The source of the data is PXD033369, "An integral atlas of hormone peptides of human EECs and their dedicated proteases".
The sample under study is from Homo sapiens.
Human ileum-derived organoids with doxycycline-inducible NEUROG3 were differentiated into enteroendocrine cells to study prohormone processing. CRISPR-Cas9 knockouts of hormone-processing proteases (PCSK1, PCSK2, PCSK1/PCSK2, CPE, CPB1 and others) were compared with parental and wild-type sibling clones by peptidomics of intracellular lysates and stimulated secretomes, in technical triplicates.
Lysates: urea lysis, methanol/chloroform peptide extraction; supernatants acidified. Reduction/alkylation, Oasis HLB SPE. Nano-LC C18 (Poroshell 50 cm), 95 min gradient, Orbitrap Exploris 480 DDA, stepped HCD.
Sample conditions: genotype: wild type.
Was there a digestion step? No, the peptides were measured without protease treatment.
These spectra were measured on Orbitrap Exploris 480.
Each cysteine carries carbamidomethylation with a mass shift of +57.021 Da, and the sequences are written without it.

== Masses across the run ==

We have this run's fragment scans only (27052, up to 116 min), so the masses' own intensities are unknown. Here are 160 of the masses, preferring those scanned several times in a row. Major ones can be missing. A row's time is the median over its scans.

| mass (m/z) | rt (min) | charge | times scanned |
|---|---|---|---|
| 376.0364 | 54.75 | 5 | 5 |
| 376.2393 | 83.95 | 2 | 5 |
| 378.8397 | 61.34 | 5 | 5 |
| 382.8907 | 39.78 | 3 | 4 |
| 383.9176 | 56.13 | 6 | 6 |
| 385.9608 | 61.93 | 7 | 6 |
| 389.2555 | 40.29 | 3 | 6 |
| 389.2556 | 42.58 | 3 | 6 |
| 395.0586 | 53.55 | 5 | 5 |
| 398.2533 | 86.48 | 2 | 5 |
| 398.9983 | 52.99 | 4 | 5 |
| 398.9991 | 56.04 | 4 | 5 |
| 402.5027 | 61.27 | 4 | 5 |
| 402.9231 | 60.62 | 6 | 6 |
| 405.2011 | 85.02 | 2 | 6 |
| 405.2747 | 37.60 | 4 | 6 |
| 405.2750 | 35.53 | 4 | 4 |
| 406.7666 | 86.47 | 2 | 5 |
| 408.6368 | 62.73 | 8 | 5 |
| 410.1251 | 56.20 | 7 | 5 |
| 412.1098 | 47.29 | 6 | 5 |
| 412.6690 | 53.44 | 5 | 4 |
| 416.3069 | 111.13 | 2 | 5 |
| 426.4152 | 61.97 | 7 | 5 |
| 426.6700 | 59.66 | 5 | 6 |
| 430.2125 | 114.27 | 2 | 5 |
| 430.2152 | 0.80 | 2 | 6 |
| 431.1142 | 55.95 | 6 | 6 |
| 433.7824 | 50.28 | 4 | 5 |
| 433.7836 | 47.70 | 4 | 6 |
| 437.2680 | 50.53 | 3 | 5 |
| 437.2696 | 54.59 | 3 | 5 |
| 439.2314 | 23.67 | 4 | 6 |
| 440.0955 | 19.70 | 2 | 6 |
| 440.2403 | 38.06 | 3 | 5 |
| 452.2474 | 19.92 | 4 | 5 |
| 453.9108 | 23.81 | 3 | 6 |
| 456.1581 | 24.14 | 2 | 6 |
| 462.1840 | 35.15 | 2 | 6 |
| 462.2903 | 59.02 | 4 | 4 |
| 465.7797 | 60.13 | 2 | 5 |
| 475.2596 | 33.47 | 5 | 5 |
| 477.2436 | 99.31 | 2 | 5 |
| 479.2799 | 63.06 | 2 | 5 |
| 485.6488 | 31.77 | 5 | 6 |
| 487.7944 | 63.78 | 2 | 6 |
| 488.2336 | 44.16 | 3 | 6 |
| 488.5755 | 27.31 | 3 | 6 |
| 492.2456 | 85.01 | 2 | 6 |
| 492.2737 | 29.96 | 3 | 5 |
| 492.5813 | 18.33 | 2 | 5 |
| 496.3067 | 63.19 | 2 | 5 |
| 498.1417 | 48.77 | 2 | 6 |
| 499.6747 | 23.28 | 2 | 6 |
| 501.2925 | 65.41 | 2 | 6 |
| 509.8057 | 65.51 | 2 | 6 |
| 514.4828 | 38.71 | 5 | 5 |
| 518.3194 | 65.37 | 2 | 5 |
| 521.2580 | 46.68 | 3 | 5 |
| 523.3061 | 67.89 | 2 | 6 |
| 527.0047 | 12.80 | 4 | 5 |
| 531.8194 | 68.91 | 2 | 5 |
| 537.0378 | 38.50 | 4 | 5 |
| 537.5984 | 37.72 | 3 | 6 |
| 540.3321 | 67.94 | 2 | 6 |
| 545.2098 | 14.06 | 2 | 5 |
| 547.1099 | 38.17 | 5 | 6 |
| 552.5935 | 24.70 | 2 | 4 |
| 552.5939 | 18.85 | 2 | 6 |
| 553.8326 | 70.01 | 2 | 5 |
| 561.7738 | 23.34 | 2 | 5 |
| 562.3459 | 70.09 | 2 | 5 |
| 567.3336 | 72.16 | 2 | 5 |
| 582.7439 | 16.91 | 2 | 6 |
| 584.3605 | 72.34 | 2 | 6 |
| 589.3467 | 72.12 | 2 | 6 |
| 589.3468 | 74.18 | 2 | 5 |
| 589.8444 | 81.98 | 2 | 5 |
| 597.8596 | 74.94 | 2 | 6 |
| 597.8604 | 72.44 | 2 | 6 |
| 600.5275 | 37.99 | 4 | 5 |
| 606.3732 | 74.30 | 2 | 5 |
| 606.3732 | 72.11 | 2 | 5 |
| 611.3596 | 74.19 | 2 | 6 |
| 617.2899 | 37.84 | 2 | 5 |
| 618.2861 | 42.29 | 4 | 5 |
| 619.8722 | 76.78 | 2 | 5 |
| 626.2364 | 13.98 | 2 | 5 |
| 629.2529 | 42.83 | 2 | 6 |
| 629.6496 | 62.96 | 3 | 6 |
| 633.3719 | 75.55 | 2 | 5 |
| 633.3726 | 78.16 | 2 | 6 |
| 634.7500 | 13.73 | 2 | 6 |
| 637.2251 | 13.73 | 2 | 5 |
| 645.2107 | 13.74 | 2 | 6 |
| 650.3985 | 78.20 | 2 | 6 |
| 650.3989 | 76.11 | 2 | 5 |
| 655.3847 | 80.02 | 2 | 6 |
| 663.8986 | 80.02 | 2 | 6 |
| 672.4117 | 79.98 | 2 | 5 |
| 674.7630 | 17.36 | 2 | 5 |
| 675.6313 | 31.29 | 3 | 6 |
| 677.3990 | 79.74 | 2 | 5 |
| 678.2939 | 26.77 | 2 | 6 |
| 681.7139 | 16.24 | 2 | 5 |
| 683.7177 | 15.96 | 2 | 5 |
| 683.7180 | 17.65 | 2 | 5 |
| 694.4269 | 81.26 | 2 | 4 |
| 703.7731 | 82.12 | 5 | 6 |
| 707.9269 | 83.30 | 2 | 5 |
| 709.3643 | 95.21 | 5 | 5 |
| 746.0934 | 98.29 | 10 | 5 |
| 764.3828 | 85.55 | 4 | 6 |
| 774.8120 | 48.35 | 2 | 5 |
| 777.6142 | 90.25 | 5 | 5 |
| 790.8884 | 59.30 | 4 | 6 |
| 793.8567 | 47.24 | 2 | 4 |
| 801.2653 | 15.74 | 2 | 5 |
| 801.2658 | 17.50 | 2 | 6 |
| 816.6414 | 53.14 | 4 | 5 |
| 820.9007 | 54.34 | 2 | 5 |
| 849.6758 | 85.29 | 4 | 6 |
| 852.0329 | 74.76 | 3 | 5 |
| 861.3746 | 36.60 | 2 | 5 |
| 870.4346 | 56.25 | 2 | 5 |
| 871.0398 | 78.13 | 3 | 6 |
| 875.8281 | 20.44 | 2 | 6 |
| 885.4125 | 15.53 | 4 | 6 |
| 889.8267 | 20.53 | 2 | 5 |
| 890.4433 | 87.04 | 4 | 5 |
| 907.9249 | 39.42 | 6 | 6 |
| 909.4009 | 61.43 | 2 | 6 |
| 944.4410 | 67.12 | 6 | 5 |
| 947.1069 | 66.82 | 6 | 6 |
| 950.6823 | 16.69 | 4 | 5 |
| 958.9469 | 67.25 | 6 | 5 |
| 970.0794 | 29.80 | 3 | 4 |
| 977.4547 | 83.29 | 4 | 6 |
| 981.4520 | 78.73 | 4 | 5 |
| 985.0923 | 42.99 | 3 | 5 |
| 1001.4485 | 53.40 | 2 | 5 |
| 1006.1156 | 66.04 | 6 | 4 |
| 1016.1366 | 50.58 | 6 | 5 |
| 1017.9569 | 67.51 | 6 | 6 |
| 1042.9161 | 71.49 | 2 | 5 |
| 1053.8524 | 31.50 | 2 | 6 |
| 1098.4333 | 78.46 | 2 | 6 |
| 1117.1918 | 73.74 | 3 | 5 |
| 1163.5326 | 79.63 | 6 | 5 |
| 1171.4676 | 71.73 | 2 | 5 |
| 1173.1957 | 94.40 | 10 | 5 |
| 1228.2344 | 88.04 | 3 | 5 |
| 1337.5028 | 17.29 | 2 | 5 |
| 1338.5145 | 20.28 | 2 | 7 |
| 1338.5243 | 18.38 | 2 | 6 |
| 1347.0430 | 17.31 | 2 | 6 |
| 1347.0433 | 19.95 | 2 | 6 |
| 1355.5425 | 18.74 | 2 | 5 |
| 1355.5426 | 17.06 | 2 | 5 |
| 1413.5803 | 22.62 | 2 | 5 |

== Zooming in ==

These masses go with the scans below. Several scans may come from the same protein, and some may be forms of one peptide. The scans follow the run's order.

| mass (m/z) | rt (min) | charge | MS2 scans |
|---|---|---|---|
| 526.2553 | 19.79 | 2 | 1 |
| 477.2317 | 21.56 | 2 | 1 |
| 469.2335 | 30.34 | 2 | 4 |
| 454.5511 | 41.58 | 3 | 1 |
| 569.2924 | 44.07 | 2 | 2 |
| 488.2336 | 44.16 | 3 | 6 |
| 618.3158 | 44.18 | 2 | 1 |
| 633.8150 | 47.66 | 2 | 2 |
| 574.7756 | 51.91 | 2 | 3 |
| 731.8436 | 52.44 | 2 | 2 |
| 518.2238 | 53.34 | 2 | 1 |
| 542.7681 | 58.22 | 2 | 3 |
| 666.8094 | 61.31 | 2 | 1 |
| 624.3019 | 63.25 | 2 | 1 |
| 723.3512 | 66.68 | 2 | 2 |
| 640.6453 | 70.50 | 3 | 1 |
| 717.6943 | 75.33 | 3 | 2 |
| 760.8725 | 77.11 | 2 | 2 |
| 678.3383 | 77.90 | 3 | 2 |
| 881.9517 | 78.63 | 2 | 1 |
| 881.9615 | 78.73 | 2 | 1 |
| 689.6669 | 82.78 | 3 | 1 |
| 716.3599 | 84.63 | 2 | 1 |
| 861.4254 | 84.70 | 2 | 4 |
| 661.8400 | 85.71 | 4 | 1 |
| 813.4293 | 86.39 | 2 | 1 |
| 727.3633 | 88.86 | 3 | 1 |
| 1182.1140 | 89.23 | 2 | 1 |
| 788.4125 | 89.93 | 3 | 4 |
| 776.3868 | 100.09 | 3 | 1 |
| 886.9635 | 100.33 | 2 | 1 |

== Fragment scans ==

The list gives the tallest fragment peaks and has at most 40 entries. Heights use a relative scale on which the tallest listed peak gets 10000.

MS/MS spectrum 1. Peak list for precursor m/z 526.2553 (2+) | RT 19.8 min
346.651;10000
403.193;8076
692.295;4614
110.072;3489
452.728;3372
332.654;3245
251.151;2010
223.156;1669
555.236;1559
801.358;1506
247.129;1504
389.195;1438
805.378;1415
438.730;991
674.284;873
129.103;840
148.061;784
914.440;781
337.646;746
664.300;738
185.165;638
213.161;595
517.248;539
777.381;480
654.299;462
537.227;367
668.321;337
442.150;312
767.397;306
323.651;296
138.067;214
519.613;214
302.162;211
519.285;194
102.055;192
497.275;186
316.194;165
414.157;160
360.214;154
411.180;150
Annotated peaks: immonium E (102.055); immonium H (110.072); y1 (148.061); internal LV-CO (185.165); internal LV (213.161); a2 (223.156); y2 (247.129); b2 (251.151); b6-H2O²⁺ (337.646); b6²⁺ (346.651); y3 (360.214); b7²⁺ (403.193); b3 (411.180); internal CGSH (442.150); b8²⁺ (452.728); y4 (497.275); precursor-H2O²⁺ (517.248); b5-H2O (537.227); b5 (555.236); a6 (664.300); b6-H2O (674.284); b6 (692.295); a7 (777.381); y7 (801.358); b7 (805.378); y8 (914.440)
First choice: HLCGSHLVE [99%]
Protein: Insulin (INS, P01308) (or a close relative)

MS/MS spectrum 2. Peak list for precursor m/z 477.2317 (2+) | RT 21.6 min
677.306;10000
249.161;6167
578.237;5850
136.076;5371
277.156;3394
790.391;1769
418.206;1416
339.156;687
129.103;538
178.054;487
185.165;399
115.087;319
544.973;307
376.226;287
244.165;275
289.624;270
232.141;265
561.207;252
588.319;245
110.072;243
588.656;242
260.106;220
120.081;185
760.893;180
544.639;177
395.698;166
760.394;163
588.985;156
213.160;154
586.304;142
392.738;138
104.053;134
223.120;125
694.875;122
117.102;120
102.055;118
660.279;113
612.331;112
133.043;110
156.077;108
Annotated peaks: immonium E (102.055); immonium C(cam) (133.043); immonium Y (136.076); internal LV-CO (185.165); internal LV (213.160); y2 (232.141); a2 (249.161); internal VC (260.106); b2 (277.156); y5²⁺ (289.624); y6²⁺ (339.156); b3 (376.226); y7²⁺ (395.698); y4 (418.206); y5-NH3 (561.207); y5 (578.237); y6-NH3 (660.279); y6 (677.306); y7 (790.391)
First choice: YLVCGERG [99%]
Protein: Insulin (INS, P01308) (or a close relative)

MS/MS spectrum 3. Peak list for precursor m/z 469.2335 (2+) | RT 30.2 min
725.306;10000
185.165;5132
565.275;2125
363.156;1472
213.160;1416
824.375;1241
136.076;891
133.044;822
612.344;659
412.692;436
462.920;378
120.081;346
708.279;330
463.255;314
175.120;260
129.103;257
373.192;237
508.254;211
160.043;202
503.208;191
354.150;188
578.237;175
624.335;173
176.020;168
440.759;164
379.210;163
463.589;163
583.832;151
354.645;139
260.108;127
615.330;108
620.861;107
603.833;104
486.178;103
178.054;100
Annotated peaks: immonium F (120.081); immonium C(cam) (133.044); a2 (185.165); b2 (213.160); internal VC (260.108); y6-H2O²⁺ (354.150); y6-NH3²⁺ (354.645); y6²⁺ (363.156); b3 (373.192); y3 (379.210); y7²⁺ (412.692); internal CGER (503.208); y4 (508.254); y5 (565.275); y6-NH3 (708.279); y6 (725.306); y7 (824.375)
First choice: LVCGERGF [99%]
Protein: Insulin (INS, P01308) (or a close relative)

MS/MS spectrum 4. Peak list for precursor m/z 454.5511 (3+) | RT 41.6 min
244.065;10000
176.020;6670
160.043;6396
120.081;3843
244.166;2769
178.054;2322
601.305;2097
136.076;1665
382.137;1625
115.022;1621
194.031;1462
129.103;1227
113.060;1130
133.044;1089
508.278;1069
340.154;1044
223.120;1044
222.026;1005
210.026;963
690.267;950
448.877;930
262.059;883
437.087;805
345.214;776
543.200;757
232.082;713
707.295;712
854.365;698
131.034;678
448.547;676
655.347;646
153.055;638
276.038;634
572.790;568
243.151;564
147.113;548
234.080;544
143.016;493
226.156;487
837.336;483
Annotated peaks: immonium F (120.081); y1-H2O (129.103); a1 (133.044); immonium Y (136.076); y1 (147.113); y2-H2O (226.156); y2 (244.166); y3 (345.214); precursor-H2O³⁺ (448.547); precursor-NH3³⁺ (448.877); y4 (508.278); b5-NH3 (543.200); y9²⁺ (572.790); y10²⁺ (601.305); y5 (655.347); b6-NH3 (690.267); b6 (707.295); b7-NH3 (837.336); b7 (854.365)
First choice: CGERGFFYTPK [99%]
Protein: Insulin (INS, P01308) (or a close relative)

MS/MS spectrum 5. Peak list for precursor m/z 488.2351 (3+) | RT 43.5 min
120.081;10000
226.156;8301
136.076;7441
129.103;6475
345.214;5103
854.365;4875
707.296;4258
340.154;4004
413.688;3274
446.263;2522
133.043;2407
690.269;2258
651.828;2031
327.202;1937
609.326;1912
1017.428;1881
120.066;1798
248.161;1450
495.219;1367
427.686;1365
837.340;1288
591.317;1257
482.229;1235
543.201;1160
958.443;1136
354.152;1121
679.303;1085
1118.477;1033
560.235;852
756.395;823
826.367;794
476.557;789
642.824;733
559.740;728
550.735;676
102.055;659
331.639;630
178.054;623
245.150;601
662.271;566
Compared with scan 4, the neutral mass is about 101.05 Da heavier. Shared peaks include that scan's b6 and b7. Moved by the same mass: scan 4's y1 to 248.161 (y2 here), y2 to 345.214 (y3 here), y3 to 446.263 (y4 here), y4 to 609.326 (y5 here), y5 to 756.395 (y6 here).
Annotated peaks: y1-H2O (102.055); y1 (120.066); immonium F (120.081); a1 (133.043); immonium Y (136.076); internal PK (226.156); y2 (248.161); y3-H2O (327.202); y3 (345.214); b6²⁺ (354.152); b7²⁺ (427.686); y4 (446.263); precursor-H2O³⁺ (482.229); b5-NH3 (543.201); b9-H2O²⁺ (550.735); b9²⁺ (559.740); y5-H2O (591.317); y5 (609.326); y11-H2O²⁺ (642.824); y11²⁺ (651.828); a6 (679.303); b6-NH3 (690.269); b6 (707.296); y6 (756.395); a7 (826.367); b7-NH3 (837.340); b7 (854.365); b8 (1017.428); b9 (1118.477)
First choice: CGERGFFYTPKT [99%]
Protein: Insulin (INS, P01308) (or a close relative)

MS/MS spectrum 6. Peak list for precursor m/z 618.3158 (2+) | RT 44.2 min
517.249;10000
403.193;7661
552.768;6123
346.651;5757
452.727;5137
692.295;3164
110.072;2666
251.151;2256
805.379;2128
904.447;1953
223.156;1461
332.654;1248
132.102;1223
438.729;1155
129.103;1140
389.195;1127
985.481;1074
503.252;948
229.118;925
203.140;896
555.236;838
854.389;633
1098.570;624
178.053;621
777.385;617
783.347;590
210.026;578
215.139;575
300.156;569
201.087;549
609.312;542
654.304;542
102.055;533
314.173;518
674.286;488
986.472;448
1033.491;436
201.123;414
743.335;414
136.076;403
Against scan 1, the neutral mass is about 184.12 Da heavier. Recurring here: scan 1's b2, b5, b6, b6²⁺, b7, b7²⁺ and b8²⁺. Moved by the same mass: scan 1's y7 to 985.481 (y9 here), y8 to 1098.570 (y10 here).
Annotated peaks: immonium E (102.055); immonium H (110.072); y1 (132.102); internal EA (201.087); internal VE-CO (201.123); y2 (203.140); a2 (223.156); internal VE (229.118); b2 (251.151); internal VEA (300.156); y3-H2O (314.173); b6²⁺ (346.651); b7²⁺ (403.193); b8²⁺ (452.727); b9²⁺ (517.249); b10²⁺ (552.768); b5 (555.236); precursor-H2O²⁺ (609.312); b6-H2O (674.286); b6 (692.295); a7 (777.385); b7 (805.379); b8 (904.447); y9 (985.481); b9 (1033.491); y10 (1098.570)
First choice: HLCGSHLVEAL [99%]
Protein: Insulin (INS, P01308) (or a close relative)

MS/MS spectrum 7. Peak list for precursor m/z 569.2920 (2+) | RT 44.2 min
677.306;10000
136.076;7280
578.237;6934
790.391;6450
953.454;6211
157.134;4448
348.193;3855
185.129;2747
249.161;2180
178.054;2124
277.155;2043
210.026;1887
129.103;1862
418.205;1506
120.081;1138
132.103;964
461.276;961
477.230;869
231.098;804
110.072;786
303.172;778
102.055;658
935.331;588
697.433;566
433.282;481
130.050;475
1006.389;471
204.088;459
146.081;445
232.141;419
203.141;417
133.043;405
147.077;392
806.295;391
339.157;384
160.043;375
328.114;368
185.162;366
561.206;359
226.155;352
Relative to scan 2, this peptide measures about 184.12 Da heavier. Shared peaks include that scan's y2, y4, y5, y6, y6²⁺ and y7. Shifted by that mass: that scan's b2 to 461.276 (b4 here).
Annotated peaks: immonium E (102.055); immonium C(cam) (133.043); immonium Y (136.076); a2 (157.134); b2 (185.129); y2 (232.141); internal LY-CO (249.161); internal LY (277.155); y6²⁺ (339.157); b3 (348.193); y4 (418.205); a4 (433.282); b4 (461.276); y8²⁺ (477.230); y5-NH3 (561.206); y5 (578.237); y6 (677.306); y7 (790.391); y8 (953.454)
First choice: ALYLVCGERG [99%]
Protein: Insulin (INS, P01308) (or a close relative)

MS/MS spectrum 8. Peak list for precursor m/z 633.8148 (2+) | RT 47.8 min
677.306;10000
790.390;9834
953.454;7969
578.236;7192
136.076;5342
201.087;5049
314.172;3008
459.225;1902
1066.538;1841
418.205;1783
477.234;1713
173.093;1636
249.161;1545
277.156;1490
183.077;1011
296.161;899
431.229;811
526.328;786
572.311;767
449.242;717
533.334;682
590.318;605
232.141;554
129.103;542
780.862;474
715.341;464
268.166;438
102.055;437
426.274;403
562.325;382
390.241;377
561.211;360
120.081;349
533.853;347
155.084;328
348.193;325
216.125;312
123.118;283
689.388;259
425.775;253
Relative to scan 7, this peptide measures about 129.05 Da heavier. The peaks in common include that scan's y2, y4, y5, y6, y7 and y8. Moved by the same mass: scan 7's b2 to 314.172 (b3 here), b3 to 477.234 (b4 here), b4 to 590.318 (b5 here).
Annotated peaks: a1 (102.055); immonium Y (136.076); a2 (173.093); b2-H2O (183.077); b2 (201.087); y2 (232.141); internal LY-CO (249.161); internal LY (277.156); b3-H2O (296.161); b3 (314.172); internal ALY (348.193); internal LYL (390.241); y4 (418.205); a4 (449.242); b4-H2O (459.225); b4 (477.234); y5-NH3 (561.211); a5 (562.325); b5-H2O (572.311); y5 (578.236); b5 (590.318); y6 (677.306); b6 (689.388); y7 (790.390); y8 (953.454); y9 (1066.538)
First choice: EALYLVCGERG [99%]
Protein: Insulin (INS, P01308) (or a close relative)

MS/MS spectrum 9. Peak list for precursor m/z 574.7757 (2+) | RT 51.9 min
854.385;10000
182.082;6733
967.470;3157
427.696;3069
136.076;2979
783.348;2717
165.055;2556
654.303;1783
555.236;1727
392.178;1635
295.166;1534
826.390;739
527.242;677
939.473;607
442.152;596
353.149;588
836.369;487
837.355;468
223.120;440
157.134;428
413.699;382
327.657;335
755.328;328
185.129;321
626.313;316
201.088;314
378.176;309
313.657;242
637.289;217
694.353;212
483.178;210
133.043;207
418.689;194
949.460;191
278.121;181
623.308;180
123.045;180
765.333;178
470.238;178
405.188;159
Annotated peaks: a1 (133.043); immonium Y (136.076); internal AL-CO (157.134); y1 (182.082); internal AL (185.129); internal EA (201.088); b5²⁺ (278.121); y2 (295.166); b6²⁺ (327.657); b7²⁺ (392.178); b8-H2O²⁺ (418.689); b8²⁺ (427.696); b4 (442.152); a5 (527.242); b5 (555.236); a6 (626.313); b6 (654.303); b7-H2O (765.333); b7 (783.348); a8 (826.390); b8-H2O (836.369); b8 (854.385); a9 (939.473); b9-H2O (949.460); b9 (967.470)
First choice: CGSHLVEALY [99%]
Protein: Insulin (INS, P01308) (or a close relative)

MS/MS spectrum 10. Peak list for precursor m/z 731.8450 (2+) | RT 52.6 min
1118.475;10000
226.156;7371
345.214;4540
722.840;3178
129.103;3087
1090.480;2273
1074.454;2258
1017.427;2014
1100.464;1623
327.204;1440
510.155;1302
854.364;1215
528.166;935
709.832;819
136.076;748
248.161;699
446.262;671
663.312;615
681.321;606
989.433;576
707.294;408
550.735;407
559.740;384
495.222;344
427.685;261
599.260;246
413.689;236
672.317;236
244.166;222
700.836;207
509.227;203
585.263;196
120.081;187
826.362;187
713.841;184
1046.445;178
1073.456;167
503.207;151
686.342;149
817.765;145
The same neutral mass as scan 5, in a different charge state, but 9 min later. Shared peaks include that scan's b7, b7²⁺, b8, b9, b9²⁺, y2, y3 and y4.
Annotated peaks: immonium F (120.081); immonium Y (136.076); internal PK (226.156); y2 (248.161); y3-H2O (327.204); y3 (345.214); b7²⁺ (427.685); y4 (446.262); b4 (503.207); b9-H2O²⁺ (550.735); b9²⁺ (559.740); b10-H2O²⁺ (599.260); b11-H2O²⁺ (663.312); b11²⁺ (672.317); b6 (707.294); precursor-H2O²⁺ (722.840); b7 (854.364); a8 (989.433); b8 (1017.427); a9 (1090.480); b9-H2O (1100.464); b9 (1118.475)
First choice: CGERGFFYTPKT [99%]
Protein: Insulin (INS, P01308) (or a close relative)

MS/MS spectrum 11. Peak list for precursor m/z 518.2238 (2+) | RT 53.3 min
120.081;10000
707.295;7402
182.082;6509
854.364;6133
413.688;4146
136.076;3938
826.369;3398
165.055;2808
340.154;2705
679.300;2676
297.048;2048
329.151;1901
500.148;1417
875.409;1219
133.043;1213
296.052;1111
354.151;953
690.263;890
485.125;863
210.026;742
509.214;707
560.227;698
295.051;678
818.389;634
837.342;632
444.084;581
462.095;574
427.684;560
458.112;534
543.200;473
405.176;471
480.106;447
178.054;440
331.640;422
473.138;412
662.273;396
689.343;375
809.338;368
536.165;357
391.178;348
Relative to scan 4, the neutral mass is about 326.20 Da lighter. The peaks in common include that scan's b6 and b7. Moved by the same mass: that scan's y4 to 182.082 (y1 here), y5 to 329.151 (y2 here).
Annotated peaks: immonium F (120.081); a1 (133.043); immonium Y (136.076); y1 (182.082); y2 (329.151); b6²⁺ (354.151); b7²⁺ (427.684); precursor-H2O²⁺ (509.214); b5-NH3 (543.200); b5 (560.227); a6 (679.300); y5 (689.343); b6-NH3 (690.263); b6 (707.295); y6 (818.389); a7 (826.369); b7-NH3 (837.342); b7 (854.364); y7 (875.409)
First choice: CGERGFFY [99%]
Protein: Insulin (INS, P01308) (or a close relative)

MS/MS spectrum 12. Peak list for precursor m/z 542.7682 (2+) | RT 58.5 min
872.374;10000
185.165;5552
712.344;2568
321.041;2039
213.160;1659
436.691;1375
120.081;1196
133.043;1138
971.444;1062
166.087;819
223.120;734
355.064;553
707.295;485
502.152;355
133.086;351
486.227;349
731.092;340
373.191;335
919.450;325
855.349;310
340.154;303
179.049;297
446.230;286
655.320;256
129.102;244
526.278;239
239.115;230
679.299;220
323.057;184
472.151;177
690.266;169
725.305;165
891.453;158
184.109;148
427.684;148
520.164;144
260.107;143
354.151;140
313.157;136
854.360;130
Relative to scan 3, the neutral mass is about 147.07 Da heavier. Shared peaks include that scan's b2 and b3. Moved by the same mass, divided by the ion's charge: scan 3's y3 to 526.278 (y4 here), y4 to 655.320 (y5 here), y5 to 712.344 (y6 here), y6 to 872.374 (y7 here), y6²⁺ to 436.691 (y7²⁺ here).
Annotated peaks: immonium F (120.081); immonium C(cam) (133.043); y1 (166.087); a2 (185.165); b2 (213.160); internal VC (260.107); y2 (313.157); b3 (373.191); y7-H2O²⁺ (427.684); y7²⁺ (436.691); y8²⁺ (486.227); y4 (526.278); y5 (655.320); y6 (712.344); y7-H2O (854.360); y7-NH3 (855.349); y7 (872.374); a8 (891.453); b8 (919.450); y8 (971.444)
First choice: LVCGERGFF [99%]
Protein: Insulin (INS, P01308) (or a close relative)

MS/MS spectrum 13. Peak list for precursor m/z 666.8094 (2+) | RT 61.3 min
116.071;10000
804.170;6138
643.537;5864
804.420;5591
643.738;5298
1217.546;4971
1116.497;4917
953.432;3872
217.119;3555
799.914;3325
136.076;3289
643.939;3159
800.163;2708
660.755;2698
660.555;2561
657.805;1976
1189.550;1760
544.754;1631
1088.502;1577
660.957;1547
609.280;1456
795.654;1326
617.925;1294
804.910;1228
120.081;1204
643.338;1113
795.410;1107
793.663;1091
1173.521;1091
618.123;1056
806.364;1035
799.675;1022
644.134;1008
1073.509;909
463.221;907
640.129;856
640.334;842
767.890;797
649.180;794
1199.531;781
Annotated peaks: y1 (116.071); immonium F (120.081); immonium Y (136.076); y2 (217.119); b10²⁺ (609.280); precursor-H2O²⁺ (657.805); b7 (806.364); b8 (953.432); y9 (1073.509); a9 (1088.502); b9 (1116.497); a10 (1189.550); b10-H2O (1199.531); b10 (1217.546)
First choice: VCGERGFFYTP [90%]
Protein: Insulin (INS, P01308) (or a close relative)

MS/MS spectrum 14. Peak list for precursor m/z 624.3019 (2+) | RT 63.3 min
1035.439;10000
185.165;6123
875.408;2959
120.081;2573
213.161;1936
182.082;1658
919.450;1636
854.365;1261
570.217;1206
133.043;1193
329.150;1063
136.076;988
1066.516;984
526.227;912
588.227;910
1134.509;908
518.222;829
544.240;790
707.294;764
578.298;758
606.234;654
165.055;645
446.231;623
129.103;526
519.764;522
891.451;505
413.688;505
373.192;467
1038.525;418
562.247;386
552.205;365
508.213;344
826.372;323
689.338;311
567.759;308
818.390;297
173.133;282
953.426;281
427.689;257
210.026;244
Against scan 12, this peptide measures about 163.07 Da heavier. Recurring here: that scan's b2, b3 and b8. Shifted by that mass: scan 12's y1 to 329.150 (y2 here), y4 to 689.338 (y5 here), y5 to 818.390 (y6 here), y6 to 875.408 (y7 here), y7 to 1035.439 (y8 here).
Annotated peaks: immonium F (120.081); immonium C(cam) (133.043); immonium Y (136.076); y1 (182.082); a2 (185.165); b2 (213.161); y2 (329.150); b3 (373.192); y8²⁺ (518.222); y9²⁺ (567.759); y5 (689.338); y6 (818.390); y7 (875.408); a8 (891.451); b8 (919.450); y8 (1035.439); a9 (1038.525); b9 (1066.516); y9 (1134.509)
First choice: LVCGERGFFY [99%]
Protein: Insulin (INS, P01308) (or a close relative)

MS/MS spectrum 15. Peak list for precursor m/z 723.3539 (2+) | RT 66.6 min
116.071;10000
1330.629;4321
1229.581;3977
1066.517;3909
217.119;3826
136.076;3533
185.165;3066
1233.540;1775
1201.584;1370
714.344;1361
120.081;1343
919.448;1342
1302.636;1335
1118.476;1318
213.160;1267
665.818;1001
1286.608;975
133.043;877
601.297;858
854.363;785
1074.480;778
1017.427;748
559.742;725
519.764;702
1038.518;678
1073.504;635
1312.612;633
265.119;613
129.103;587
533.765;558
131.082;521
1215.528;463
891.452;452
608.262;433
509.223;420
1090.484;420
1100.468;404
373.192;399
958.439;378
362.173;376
Compared with scan 13, this peptide measures about 113.09 Da heavier. Recurring here: scan 13's y1, y2 and y9. Moved by the same mass, divided by the ion's charge: that scan's b7 to 919.448 (b8 here), b8 to 1066.517 (b9 here), b9 to 1229.581 (b10 here), b10 to 1330.629 (b11 here), b10²⁺ to 665.818 (b11²⁺ here).
Annotated peaks: y1 (116.071); immonium F (120.081); immonium C(cam) (133.043); immonium Y (136.076); a2 (185.165); b2 (213.160); y2 (217.119); internal YT (265.119); y3-H2O (362.173); b3 (373.192); b9²⁺ (533.765); y10-H2O²⁺ (608.262); b11²⁺ (665.818); precursor-H2O²⁺ (714.344); a8 (891.452); b8 (919.448); a9 (1038.518); b9 (1066.517); y9 (1073.504); a10 (1201.584); y10-H2O (1215.528); b10 (1229.581); y10 (1233.540); a11 (1302.636); b11-H2O (1312.612); b11 (1330.629)
First choice: LVCGERGFFYTP [99%]
Protein: Insulin (INS, P01308) (or a close relative)

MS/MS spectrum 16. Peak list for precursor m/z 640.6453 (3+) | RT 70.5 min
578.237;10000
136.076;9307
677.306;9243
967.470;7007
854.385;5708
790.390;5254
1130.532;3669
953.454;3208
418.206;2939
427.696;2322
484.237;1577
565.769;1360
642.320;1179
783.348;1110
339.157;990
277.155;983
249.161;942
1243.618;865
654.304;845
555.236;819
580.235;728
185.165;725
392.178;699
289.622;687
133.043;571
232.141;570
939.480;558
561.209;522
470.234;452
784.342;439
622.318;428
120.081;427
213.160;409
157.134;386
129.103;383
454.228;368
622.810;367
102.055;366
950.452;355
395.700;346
Against scan 8, this peptide measures about 653.30 Da heavier. Recurring here: scan 8's y2, y4, y5, y6, y7 and y8. Shifted by that mass: that scan's b2 to 854.385 (b8 here), b3 to 967.470 (b9 here), b4 to 1130.532 (b10 here), b5 to 1243.618 (b11 here).
Annotated peaks: immonium E (102.055); a1 (133.043); immonium Y (136.076); internal LV-CO (185.165); internal LV (213.160); y2 (232.141); internal LY-CO (249.161); internal LY (277.155); y5²⁺ (289.622); y6²⁺ (339.157); b7²⁺ (392.178); y7²⁺ (395.700); y4 (418.206); b8²⁺ (427.696); b9²⁺ (484.237); b5 (555.236); y5-NH3 (561.209); b10²⁺ (565.769); y5 (578.237); b11²⁺ (622.318); b6 (654.304); y6 (677.306); b7 (783.348); y7 (790.390); b8 (854.385); a9 (939.480); y8 (953.454); b9 (967.470); b10 (1130.532); b11 (1243.618)
First choice: CGSHLVEALYLVCGERG [99%]
Protein: Insulin (INS, P01308) (or a close relative)

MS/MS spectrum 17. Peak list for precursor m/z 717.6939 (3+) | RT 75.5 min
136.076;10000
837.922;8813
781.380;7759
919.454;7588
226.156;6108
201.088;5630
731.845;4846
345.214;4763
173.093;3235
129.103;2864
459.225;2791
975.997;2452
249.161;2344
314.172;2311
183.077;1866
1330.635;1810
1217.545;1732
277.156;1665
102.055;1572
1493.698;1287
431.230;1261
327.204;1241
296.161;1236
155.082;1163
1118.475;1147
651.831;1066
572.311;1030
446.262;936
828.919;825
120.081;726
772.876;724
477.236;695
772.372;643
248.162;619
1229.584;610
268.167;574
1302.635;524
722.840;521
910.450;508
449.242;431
Compared with scan 5, this peptide measures about 688.38 Da heavier. Shared peaks include that scan's y2, y3, y4 and y11²⁺.
Annotated peaks: a1 (102.055); immonium F (120.081); immonium Y (136.076); a2 (173.093); b2-H2O (183.077); b2 (201.088); internal PK (226.156); y2 (248.162); internal LY-CO (249.161); internal LY (277.156); b3-H2O (296.161); b3 (314.172); y3-H2O (327.204); y3 (345.214); y4 (446.262); a4 (449.242); b4-H2O (459.225); b4 (477.236); b5-H2O (572.311); y11²⁺ (651.831); y12-H2O²⁺ (722.840); y12²⁺ (731.845); y13-H2O²⁺ (772.372); y13-H2O²⁺ 13C (772.876); y13²⁺ (781.380); y14-H2O²⁺ (828.919); y14²⁺ (837.922); y15-H2O²⁺ (910.450); y15²⁺ (919.454); y16²⁺ (975.997)
First choice: EALYLVCGERGFFYTPKT [99%]
Protein: Insulin (INS, P01308) (or a close relative)

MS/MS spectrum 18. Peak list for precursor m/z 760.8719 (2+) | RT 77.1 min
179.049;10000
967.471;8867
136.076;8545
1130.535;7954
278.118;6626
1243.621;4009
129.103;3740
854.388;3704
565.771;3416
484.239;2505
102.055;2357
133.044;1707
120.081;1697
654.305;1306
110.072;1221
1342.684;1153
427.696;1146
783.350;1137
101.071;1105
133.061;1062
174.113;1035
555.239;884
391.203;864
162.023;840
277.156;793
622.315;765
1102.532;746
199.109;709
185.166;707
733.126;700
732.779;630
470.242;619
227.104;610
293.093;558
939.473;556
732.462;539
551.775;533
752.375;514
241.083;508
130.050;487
Against scan 9, this peptide measures about 372.19 Da heavier. Recurring here: that scan's b5, b6, b7, b8, b8²⁺ and b9.
Annotated peaks: immonium E (102.055); immonium H (110.072); a1 (133.044); immonium Y (136.076); y1 (179.049); internal LY (277.156); y2 (278.118); y3 (391.203); b8²⁺ (427.696); b9²⁺ (484.239); b5 (555.239); b10²⁺ (565.771); b11²⁺ (622.315); b6 (654.305); b7 (783.350); b8 (854.388); a9 (939.473); b9 (967.471); b10 (1130.535); b11 (1243.621); b12 (1342.684)
First choice: CGSHLVEALYLVC [98%]
Protein: Insulin (INS, P01308) (or a close relative)

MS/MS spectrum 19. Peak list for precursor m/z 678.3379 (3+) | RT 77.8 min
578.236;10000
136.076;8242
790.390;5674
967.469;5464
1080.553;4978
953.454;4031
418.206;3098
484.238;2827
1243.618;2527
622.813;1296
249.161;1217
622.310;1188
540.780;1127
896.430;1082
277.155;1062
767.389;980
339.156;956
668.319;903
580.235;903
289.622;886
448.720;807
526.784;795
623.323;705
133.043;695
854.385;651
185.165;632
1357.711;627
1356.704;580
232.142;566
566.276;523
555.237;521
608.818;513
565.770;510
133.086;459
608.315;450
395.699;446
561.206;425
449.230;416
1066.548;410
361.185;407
Against scan 16, the neutral mass is about 113.08 Da heavier. Shared peaks include that scan's y2, y4, y5, y5²⁺, y6²⁺, y7, y7²⁺ and y8. Moved by the same mass, divided by the ion's charge: scan 16's b5 to 668.319 (b6 here), b6 to 767.389 (b7 here), b7 to 896.430 (b8 here), b7²⁺ to 448.720 (b8²⁺ here), b8 to 967.469 (b9 here).
Annotated peaks: immonium C(cam) (133.043); immonium Y (136.076); y2 (232.142); internal LY-CO (249.161); internal LY (277.155); y5²⁺ (289.622); y6²⁺ (339.156); y3 (361.185); y7²⁺ (395.699); y4 (418.206); b8²⁺ (448.720); b9²⁺ (484.238); b10²⁺ (540.780); b5 (555.237); y5-NH3 (561.206); y5 (578.236); b11²⁺ (622.310); b11²⁺ 13C (622.813); b6 (668.319); b7 (767.389); y7 (790.390); b8 (896.430); y8 (953.454); b9 (967.469); y9 (1066.548); b10 (1080.553); b11 (1243.618); b12 (1356.704); b12 13C (1357.711)
First choice: LCGSHLVEALYLVCGERG [99%]
Protein: Insulin (INS, P01308) (or a close relative)

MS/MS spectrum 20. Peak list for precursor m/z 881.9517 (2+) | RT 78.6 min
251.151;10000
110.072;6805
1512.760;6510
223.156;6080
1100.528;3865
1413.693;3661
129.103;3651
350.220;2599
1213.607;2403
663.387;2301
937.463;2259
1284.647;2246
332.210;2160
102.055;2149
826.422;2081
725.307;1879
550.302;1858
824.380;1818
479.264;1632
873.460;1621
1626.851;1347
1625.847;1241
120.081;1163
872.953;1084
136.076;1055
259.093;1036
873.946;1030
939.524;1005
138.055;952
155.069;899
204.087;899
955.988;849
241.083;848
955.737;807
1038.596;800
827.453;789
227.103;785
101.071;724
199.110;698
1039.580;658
Relative to scan 3, the neutral mass is about 825.44 Da heavier. The peaks in common include scan 3's y6 and y7. Moved by the same mass: that scan's b2 to 1038.596 (b9 here).
Annotated peaks: immonium E (102.055); immonium H (110.072); immonium F (120.081); immonium Y (136.076); a2 (223.156); b2 (251.151); b3-H2O (332.210); b3 (350.220); b4 (479.264); b5 (550.302); b6 (663.387); y6 (725.307); y7 (824.380); precursor-H2O²⁺ (872.953); precursor-H2O²⁺ 13C (873.460); y8 (937.463); b9 (1038.596); y9 (1100.528); y10 (1213.607); y11 (1284.647); y12 (1413.693); y13 (1512.760); y14 (1625.847); y14 13C (1626.851)
First choice: HLVEALYLVCGERGF [99%]
Protein: Insulin (INS, P01308) (or a close relative)

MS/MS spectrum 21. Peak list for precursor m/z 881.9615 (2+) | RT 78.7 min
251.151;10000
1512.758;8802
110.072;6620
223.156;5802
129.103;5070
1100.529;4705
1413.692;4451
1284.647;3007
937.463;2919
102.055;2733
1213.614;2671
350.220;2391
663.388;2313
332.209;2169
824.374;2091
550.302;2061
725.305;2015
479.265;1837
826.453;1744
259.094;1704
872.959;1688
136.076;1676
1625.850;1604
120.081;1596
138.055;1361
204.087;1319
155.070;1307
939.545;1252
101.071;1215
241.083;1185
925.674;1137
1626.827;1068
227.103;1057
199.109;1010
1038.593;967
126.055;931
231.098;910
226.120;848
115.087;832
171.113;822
Same precursor as scan 20 and at about the same time. Recurring here: scan 20's y7, y8, y9, y10, y11, y12, y13 and y14.
Annotated peaks: immonium E (102.055); immonium H (110.072); immonium F (120.081); immonium Y (136.076); a2 (223.156); b2 (251.151); b3-H2O (332.209); b3 (350.220); b4 (479.265); b5 (550.302); b6 (663.388); y6 (725.305); y7 (824.374); b7 (826.453); precursor-H2O²⁺ (872.959); y8 (937.463); b8 (939.545); b9 (1038.593); y9 (1100.529); y10 (1213.614); y11 (1284.647); y12 (1413.692); y13 (1512.758); y14 (1625.850)
First choice: HLVEALYLVCGERGF [90%]
Protein: Insulin (INS, P01308) (or a close relative)

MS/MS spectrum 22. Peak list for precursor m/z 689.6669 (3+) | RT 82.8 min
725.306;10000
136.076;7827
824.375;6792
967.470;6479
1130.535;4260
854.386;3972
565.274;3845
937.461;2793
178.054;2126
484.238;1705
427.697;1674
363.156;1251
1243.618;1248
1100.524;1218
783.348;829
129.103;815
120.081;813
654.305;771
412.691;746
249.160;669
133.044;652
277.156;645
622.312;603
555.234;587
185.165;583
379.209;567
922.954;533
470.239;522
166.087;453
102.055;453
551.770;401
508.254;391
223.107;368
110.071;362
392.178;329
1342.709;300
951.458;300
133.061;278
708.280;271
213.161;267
Relative to scan 16, this peptide measures about 147.06 Da heavier. Recurring here: that scan's b7²⁺, b8, b8²⁺, b9, b9²⁺, b10, b11 and b11²⁺. Shifted by that mass, divided by the ion's charge: that scan's y2 to 379.209 (y3 here), y4 to 565.274 (y5 here), y5 to 725.306 (y6 here), y5²⁺ to 363.156 (y6²⁺ here), y6 to 824.375 (y7 here).
Annotated peaks: immonium E (102.055); immonium H (110.071); immonium F (120.081); a1 (133.044); immonium Y (136.076); y1 (166.087); internal LV-CO (185.165); internal LV (213.161); y2 (223.107); internal LY-CO (249.160); internal LY (277.156); y6²⁺ (363.156); y3 (379.209); b7²⁺ (392.178); y7²⁺ (412.691); b8²⁺ (427.697); b9²⁺ (484.238); y4 (508.254); b5 (555.234); y5 (565.274); b11²⁺ (622.312); b6 (654.305); y6-NH3 (708.280); y6 (725.306); b7 (783.348); y7 (824.375); b8 (854.386); b16²⁺ (922.954); y8 (937.461); b17²⁺ (951.458); b9 (967.470); y9 (1100.524); b10 (1130.535); b11 (1243.618)
First choice: CGSHLVEALYLVCGERGF [99%]
Protein: Insulin (INS, P01308) (or a close relative)

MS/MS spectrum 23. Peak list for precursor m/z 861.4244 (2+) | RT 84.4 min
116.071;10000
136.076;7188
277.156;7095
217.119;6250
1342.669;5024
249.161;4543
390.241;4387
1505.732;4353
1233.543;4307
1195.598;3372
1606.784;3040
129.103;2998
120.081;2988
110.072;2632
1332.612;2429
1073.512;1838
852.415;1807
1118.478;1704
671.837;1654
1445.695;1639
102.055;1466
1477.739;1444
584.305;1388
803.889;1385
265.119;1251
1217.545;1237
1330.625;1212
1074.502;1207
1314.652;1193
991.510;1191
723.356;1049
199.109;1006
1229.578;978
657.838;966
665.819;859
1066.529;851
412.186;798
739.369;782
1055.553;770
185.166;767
Compared with scan 15, the neutral mass is about 276.14 Da heavier. Shared peaks include scan 15's y1, y2, y9 and y10. Moved by the same mass, divided by the ion's charge: scan 15's b8 to 1195.598 (b10 here), b9 to 1342.669 (b11 here), b9²⁺ to 671.837 (b11²⁺ here), b10 to 1505.732 (b12 here), b11 to 1606.784 (b13 here).
Annotated peaks: immonium E (102.055); y1 (116.071); immonium F (120.081); immonium Y (136.076); y2-H2O (199.109); y2 (217.119); a2 (249.161); internal YT (265.119); b2 (277.156); b3 (390.241); internal FYT (412.186); b11²⁺ (671.837); y12²⁺ (723.356); b13²⁺ (803.889); precursor-H2O²⁺ (852.415); b8 (991.510); y9 (1073.512); b10 (1195.598); y10 (1233.543); y11 (1332.612); b11 (1342.669); y12 (1445.695); a12 (1477.739); b12 (1505.732); b13 (1606.784)
First choice: LYLVCGERGFFYTP [99%]
Protein: Insulin (INS, P01308) (or a close relative)

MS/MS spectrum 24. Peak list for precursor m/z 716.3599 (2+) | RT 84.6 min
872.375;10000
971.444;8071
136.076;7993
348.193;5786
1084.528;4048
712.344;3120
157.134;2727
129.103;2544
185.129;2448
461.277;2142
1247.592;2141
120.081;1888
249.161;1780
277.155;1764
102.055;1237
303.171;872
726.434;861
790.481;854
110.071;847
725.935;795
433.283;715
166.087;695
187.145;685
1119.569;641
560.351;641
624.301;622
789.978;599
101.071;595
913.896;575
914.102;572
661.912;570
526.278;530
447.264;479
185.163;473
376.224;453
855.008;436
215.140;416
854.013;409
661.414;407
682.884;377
Against scan 7, the neutral mass is about 294.14 Da heavier. The peaks in common include that scan's b2, b3 and b4. Moved by the same mass: that scan's y2 to 526.278 (y4 here), y4 to 712.344 (y6 here), y5 to 872.375 (y7 here), y6 to 971.444 (y8 here), y7 to 1084.528 (y9 here).
Annotated peaks: immonium E (102.055); immonium F (120.081); immonium Y (136.076); a2 (157.134); y1 (166.087); b2 (185.129); internal LY-CO (249.161); internal LY (277.155); b3 (348.193); internal YLV (376.224); a4 (433.283); b4 (461.277); y4 (526.278); b5 (560.351); y10²⁺ (624.301); y6 (712.344); y7 (872.375); y8 (971.444); y9 (1084.528); b10 (1119.569); y10 (1247.592)
First choice: ALYLVCGERGFF [99%]
Protein: Insulin (INS, P01308) (or a close relative)

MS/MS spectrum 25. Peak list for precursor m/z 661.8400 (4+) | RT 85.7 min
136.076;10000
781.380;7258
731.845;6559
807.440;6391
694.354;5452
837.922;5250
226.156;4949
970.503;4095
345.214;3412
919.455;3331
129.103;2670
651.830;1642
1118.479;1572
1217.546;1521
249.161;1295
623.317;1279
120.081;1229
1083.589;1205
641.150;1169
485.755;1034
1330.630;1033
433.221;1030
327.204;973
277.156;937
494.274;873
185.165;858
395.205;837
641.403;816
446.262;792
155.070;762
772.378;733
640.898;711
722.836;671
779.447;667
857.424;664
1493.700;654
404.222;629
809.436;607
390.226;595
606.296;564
Compared with scan 17, this peptide measures about 493.27 Da heavier. Recurring here: scan 17's y3, y4, y11²⁺, y12²⁺, y13²⁺, y14²⁺ and y15²⁺. Moved by the same mass: that scan's b2 to 694.354 (b7 here), b3 to 807.440 (b8 here), b4 to 970.503 (b9 here).
Annotated peaks: immonium F (120.081); immonium Y (136.076); internal PK (226.156); internal LY-CO (249.161); internal LY (277.156); y3-H2O (327.204); y3 (345.214); b4 (395.205); b8²⁺ (404.222); y4 (446.262); b9²⁺ (485.755); b5 (494.274); b6 (623.317); y11²⁺ (651.830); b7 (694.354); y12-H2O²⁺ (722.836); y12²⁺ (731.845); y13-H2O²⁺ (772.378); a8 (779.447); y13²⁺ (781.380); b8 (807.440); y14²⁺ (837.922); y15²⁺ (919.455); b9 (970.503); b10 (1083.589)
First choice: GSHLVEALYLVCGERGFFYTPKT [99%]
Protein: Insulin (INS, P01308) (or a close relative)

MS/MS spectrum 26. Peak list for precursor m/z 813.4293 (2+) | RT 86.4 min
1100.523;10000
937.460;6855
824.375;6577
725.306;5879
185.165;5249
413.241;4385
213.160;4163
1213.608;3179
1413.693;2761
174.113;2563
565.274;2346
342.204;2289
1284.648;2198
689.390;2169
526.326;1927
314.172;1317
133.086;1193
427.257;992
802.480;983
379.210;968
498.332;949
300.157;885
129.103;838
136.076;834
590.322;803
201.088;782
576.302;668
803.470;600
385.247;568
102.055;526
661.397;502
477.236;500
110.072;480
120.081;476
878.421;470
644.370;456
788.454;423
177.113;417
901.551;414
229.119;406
Relative to scan 20, the neutral mass is about 137.04 Da lighter. The peaks in common include scan 20's y6, y7, y8, y9, y10, y11 and y12. Shifted by that mass: that scan's b9 to 901.551 (b8 here).
Annotated peaks: immonium E (102.055); immonium F (120.081); immonium Y (136.076); a2 (185.165); internal EA (201.088); b2 (213.160); internal VE (229.119); internal VEA (300.157); internal EAL (314.172); b3 (342.204); y3 (379.210); a4 (385.247); b4 (413.241); internal EALY (477.236); a5 (498.332); b5 (526.326); y5 (565.274); a6 (661.397); b6 (689.390); y6 (725.306); b7 (802.480); y7 (824.375); b8 (901.551); y8 (937.460); y9 (1100.523); y10 (1213.608); y11 (1284.648); y12 (1413.693)
First choice: LVEALYLVCGERGF [90%]
Protein: Insulin (INS, P01308) (or a close relative)

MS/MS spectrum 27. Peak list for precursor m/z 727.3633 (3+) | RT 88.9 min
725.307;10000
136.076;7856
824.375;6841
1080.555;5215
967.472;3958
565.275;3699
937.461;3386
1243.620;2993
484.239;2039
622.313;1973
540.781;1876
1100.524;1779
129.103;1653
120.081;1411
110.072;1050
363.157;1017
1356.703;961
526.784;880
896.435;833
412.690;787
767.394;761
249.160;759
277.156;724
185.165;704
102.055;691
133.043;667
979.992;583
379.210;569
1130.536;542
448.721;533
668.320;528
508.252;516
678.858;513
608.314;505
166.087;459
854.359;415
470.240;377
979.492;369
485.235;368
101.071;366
Relative to scan 22, this peptide measures about 113.09 Da heavier. The peaks in common include that scan's y4, y5, y6, y6²⁺, y7, y7²⁺, y8 and y9. Shifted by that mass, divided by the ion's charge: that scan's b5 to 668.320 (b6 here), b6 to 767.394 (b7 here), b7 to 896.435 (b8 here), b7²⁺ to 448.721 (b8²⁺ here), b8 to 967.472 (b9 here).
Annotated peaks: immonium E (102.055); immonium H (110.072); immonium F (120.081); immonium C(cam) (133.043); immonium Y (136.076); y1 (166.087); internal LY-CO (249.160); internal LY (277.156); y6²⁺ (363.157); y3 (379.210); y7²⁺ (412.690); b8²⁺ (448.721); b9²⁺ (484.239); y4 (508.252); b10²⁺ (540.781); y5 (565.275); b11²⁺ (622.313); b6 (668.320); b12²⁺ (678.858); y6 (725.307); b7 (767.394); y7 (824.375); b8 (896.435); y8 (937.461); b9 (967.472); b17²⁺ (979.492); b17²⁺ 13C (979.992); b10 (1080.555); y9 (1100.524); b11 (1243.620); b12 (1356.703)
First choice: LCGSHLVEALYLVCGERGF [99%]
Protein: Insulin (INS, P01308) (or a close relative)

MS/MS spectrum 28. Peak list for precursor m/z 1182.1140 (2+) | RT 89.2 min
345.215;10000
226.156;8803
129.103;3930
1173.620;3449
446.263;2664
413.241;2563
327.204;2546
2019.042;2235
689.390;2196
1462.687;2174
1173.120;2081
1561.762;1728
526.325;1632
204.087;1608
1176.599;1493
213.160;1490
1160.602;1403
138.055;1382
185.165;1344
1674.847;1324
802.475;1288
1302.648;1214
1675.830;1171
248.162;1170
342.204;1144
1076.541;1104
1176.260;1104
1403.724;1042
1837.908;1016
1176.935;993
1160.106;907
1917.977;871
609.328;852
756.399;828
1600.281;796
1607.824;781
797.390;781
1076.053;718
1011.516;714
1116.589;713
Relative to scan 17, this peptide measures about 212.15 Da heavier. The peaks in common include that scan's y2, y3 and y4. Moved by the same mass: that scan's b2 to 413.241 (b4 here), b3 to 526.325 (b5 here), b4 to 689.390 (b6 here).
Annotated peaks: a2 (185.165); b2 (213.160); internal PK (226.156); y2 (248.162); y3-H2O (327.204); b3 (342.204); y3 (345.215); b4 (413.241); y4 (446.263); b5 (526.325); y5 (609.328); b6 (689.390); y6 (756.399); b7 (802.475); y17²⁺ (1011.516); y9 (1116.589); precursor-H2O²⁺ (1173.120); precursor-H2O²⁺ 13C (1173.620); y11 (1302.648); y12 (1462.687); y13 (1561.762); b14 (1607.824); y14 (1674.847); y15 (1837.908); b16 (1917.977)
First choice: LVEALYLVCGERGFFYTPKT [99%]
Protein: Insulin (INS, P01308) (or a close relative)

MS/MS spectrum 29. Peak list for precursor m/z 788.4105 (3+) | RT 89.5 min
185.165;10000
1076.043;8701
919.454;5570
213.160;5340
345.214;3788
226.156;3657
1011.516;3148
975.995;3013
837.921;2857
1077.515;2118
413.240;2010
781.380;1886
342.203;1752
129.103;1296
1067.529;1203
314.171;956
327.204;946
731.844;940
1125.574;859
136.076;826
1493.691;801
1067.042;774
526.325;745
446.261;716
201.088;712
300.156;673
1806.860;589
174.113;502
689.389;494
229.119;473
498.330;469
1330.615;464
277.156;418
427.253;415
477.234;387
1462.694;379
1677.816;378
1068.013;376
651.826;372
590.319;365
Same neutral mass as scan 28, at another charge and at about the same time. Shared peaks include that scan's b3, b4, b5, b6, y3, y4, y12 and y17²⁺.
Annotated peaks: immonium Y (136.076); a2 (185.165); internal EA (201.088); b2 (213.160); internal PK (226.156); internal VE (229.119); internal LY (277.156); internal VEA (300.156); internal EAL (314.171); y3-H2O (327.204); b3 (342.203); y3 (345.214); b4 (413.240); y4 (446.261); internal EALY (477.234); a5 (498.330); b5 (526.325); y11²⁺ (651.826); b6 (689.389); y12²⁺ (731.844); y13²⁺ (781.380); y14²⁺ (837.921); y15²⁺ (919.454); y16²⁺ (975.995); y17²⁺ (1011.516); y18-NH3²⁺ (1067.529); y18²⁺ (1076.043); y19²⁺ (1125.574); y12 (1462.694)
First choice: LVEALYLVCGERGFFYTPKT [99%]
Protein: Insulin (INS, P01308) (or a close relative)

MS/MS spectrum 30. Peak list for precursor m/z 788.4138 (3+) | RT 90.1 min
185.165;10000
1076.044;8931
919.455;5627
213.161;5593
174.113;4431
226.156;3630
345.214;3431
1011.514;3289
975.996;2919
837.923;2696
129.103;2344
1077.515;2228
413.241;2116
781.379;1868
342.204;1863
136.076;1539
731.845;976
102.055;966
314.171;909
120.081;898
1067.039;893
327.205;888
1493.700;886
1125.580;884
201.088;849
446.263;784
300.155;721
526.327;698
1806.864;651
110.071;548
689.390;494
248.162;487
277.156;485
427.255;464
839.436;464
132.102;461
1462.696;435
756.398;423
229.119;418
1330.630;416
Same neutral mass as scan 28, in a different charge state. Shared peaks include scan 28's b5, b6, y2, y3, y4, y6, y12 and y17²⁺.
Annotated peaks: y1-H2O (102.055); immonium F (120.081); immonium Y (136.076); a2 (185.165); internal EA (201.088); b2 (213.161); internal PK (226.156); internal VE (229.119); y2 (248.162); internal LY (277.156); internal VEA (300.155); internal EAL (314.171); y3-H2O (327.205); b3 (342.204); y3 (345.214); b4 (413.241); y4 (446.263); b5 (526.327); b6 (689.390); y12²⁺ (731.845); y6 (756.398); y13²⁺ (781.379); y14²⁺ (837.923); y15²⁺ (919.455); y16²⁺ (975.996); y17²⁺ (1011.514); y18-H2O²⁺ (1067.039); y18²⁺ (1076.044); y19²⁺ (1125.580); y12 (1462.696)
First choice: LVEALYLVCGERGFFYTPKT [99%]
Protein: Insulin (INS, P01308) (or a close relative)

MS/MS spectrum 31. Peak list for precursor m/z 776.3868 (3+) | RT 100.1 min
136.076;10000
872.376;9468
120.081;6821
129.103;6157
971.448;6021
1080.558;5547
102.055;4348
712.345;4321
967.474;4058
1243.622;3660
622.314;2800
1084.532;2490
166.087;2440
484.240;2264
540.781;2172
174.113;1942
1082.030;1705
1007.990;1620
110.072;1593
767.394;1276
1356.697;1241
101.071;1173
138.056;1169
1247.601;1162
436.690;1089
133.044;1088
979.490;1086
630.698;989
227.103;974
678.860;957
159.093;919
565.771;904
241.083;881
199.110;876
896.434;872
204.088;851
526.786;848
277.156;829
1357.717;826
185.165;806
Relative to scan 27, this peptide measures about 147.07 Da heavier. Shared peaks include that scan's b10, b10²⁺, b11, b11²⁺, b12, b12²⁺, b17²⁺ and y1. Moved by the same mass, divided by the ion's charge: that scan's y5 to 712.345 (y6 here), y6 to 872.376 (y7 here), y6²⁺ to 436.690 (y7²⁺ here), y7 to 971.448 (y8 here), y8 to 1084.532 (y9 here).
Annotated peaks: immonium E (102.055); immonium H (110.072); immonium F (120.081); immonium C(cam) (133.044); immonium Y (136.076); y1 (166.087); internal LY (277.156); y7²⁺ (436.690); b9²⁺ (484.240); b10²⁺ (540.781); b11²⁺ (622.314); b12²⁺ (678.860); y6 (712.345); b7 (767.394); y7 (872.376); b8 (896.434); b9 (967.474); y8 (971.448); b17²⁺ (979.490); b10 (1080.558); y9 (1084.532); b11 (1243.622); y10 (1247.601); b12 (1356.697)
First choice: LCGSHLVEALYLVCGERGFF [99%]
Protein: Insulin (INS, P01308) (or a close relative)

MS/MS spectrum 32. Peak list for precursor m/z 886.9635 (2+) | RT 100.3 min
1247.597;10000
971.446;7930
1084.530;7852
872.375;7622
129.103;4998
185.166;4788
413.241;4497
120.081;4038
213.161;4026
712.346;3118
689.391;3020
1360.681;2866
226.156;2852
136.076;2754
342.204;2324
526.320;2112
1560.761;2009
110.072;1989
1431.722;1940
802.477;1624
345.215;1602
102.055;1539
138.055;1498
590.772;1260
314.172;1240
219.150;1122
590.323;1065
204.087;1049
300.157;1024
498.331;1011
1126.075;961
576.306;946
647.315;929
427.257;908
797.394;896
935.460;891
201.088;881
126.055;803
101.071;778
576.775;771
Compared with scan 26, the neutral mass is about 147.07 Da heavier. Recurring here: that scan's b2, b3, b4, b6 and b7. Moved by the same mass: that scan's y5 to 712.346 (y6 here), y6 to 872.375 (y7 here), y7 to 971.446 (y8 here), y8 to 1084.530 (y9 here), y9 to 1247.597 (y10 here).
Annotated peaks: immonium E (102.055); immonium F (120.081); immonium Y (136.076); a2 (185.166); internal EA (201.088); b2 (213.161); internal VEA (300.157); internal EAL (314.172); b3 (342.204); b4 (413.241); b6 (689.391); y6 (712.346); b7 (802.477); y7 (872.375); y8 (971.446); y9 (1084.530); y10 (1247.597); y11 (1360.681); y12 (1431.722); y13 (1560.761)
First choice: LVEALYLVCGERGFF [99%]
Protein: Insulin (INS, P01308) (or a close relative)

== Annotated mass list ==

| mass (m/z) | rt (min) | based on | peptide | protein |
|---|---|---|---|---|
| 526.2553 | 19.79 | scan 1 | HLCGSHLVE | INS (or a close relative) |
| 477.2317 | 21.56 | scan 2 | YLVCGERG | INS (or a close relative) |
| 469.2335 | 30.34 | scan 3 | LVCGERGF | INS (or a close relative) |
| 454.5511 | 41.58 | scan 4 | CGERGFFYTPK | INS (or a close relative) |
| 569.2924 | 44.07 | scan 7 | ALYLVCGERG | INS (or a close relative) |
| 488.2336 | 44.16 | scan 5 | CGERGFFYTPKT | INS (or a close relative) |
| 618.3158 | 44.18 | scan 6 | HLCGSHLVEAL | INS (or a close relative) |
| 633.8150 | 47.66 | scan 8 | EALYLVCGERG | INS (or a close relative) |
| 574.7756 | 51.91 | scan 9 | CGSHLVEALY | INS (or a close relative) |
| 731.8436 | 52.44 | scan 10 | CGERGFFYTPKT | INS (or a close relative) |
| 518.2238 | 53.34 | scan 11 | CGERGFFY | INS (or a close relative) |
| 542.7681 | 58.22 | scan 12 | LVCGERGFF | INS (or a close relative) |
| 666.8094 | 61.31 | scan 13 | VCGERGFFYTP | INS (or a close relative) |
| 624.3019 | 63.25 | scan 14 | LVCGERGFFY | INS (or a close relative) |
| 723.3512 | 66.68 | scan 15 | LVCGERGFFYTP | INS (or a close relative) |
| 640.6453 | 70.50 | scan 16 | CGSHLVEALYLVCGERG | INS (or a close relative) |
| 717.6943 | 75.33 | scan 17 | EALYLVCGERGFFYTPKT | INS (or a close relative) |
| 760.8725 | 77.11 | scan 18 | CGSHLVEALYLVC | INS (or a close relative) |
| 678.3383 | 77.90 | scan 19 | LCGSHLVEALYLVCGERG | INS (or a close relative) |
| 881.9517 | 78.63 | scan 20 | HLVEALYLVCGERGF | INS (or a close relative) |
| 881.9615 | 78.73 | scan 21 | HLVEALYLVCGERGF | INS (or a close relative) |
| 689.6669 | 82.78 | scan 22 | CGSHLVEALYLVCGERGF | INS (or a close relative) |
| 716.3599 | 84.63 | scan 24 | ALYLVCGERGFF | INS (or a close relative) |
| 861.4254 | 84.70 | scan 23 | LYLVCGERGFFYTP | INS (or a close relative) |
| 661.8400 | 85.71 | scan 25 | GSHLVEALYLVCGERGFFYTPKT | INS (or a close relative) |
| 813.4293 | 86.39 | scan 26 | LVEALYLVCGERGF | INS (or a close relative) |
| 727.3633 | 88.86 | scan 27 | LCGSHLVEALYLVCGERGF | INS (or a close relative) |
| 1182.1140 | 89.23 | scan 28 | LVEALYLVCGERGFFYTPKT | INS (or a close relative) |
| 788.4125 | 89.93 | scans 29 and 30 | LVEALYLVCGERGFFYTPKT | INS (or a close relative) |
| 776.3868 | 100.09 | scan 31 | LCGSHLVEALYLVCGERGFF | INS (or a close relative) |
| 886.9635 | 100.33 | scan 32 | LVEALYLVCGERGFF | INS (or a close relative) |

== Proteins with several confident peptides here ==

- Scans 1, 2, 3, 4, 5, 6, 7, 8, 9, 10, 11, 12, 13, 14, 15, 16, 17, 18, 19, 20, 21, 22, 23, 24, 25, 26, 27, 28, 29, 30, 31 and 32: 28 peptides of Insulin (INS, P01308). These scans cover residues 29-54 of its 110 residues. Each could also come from a close relative.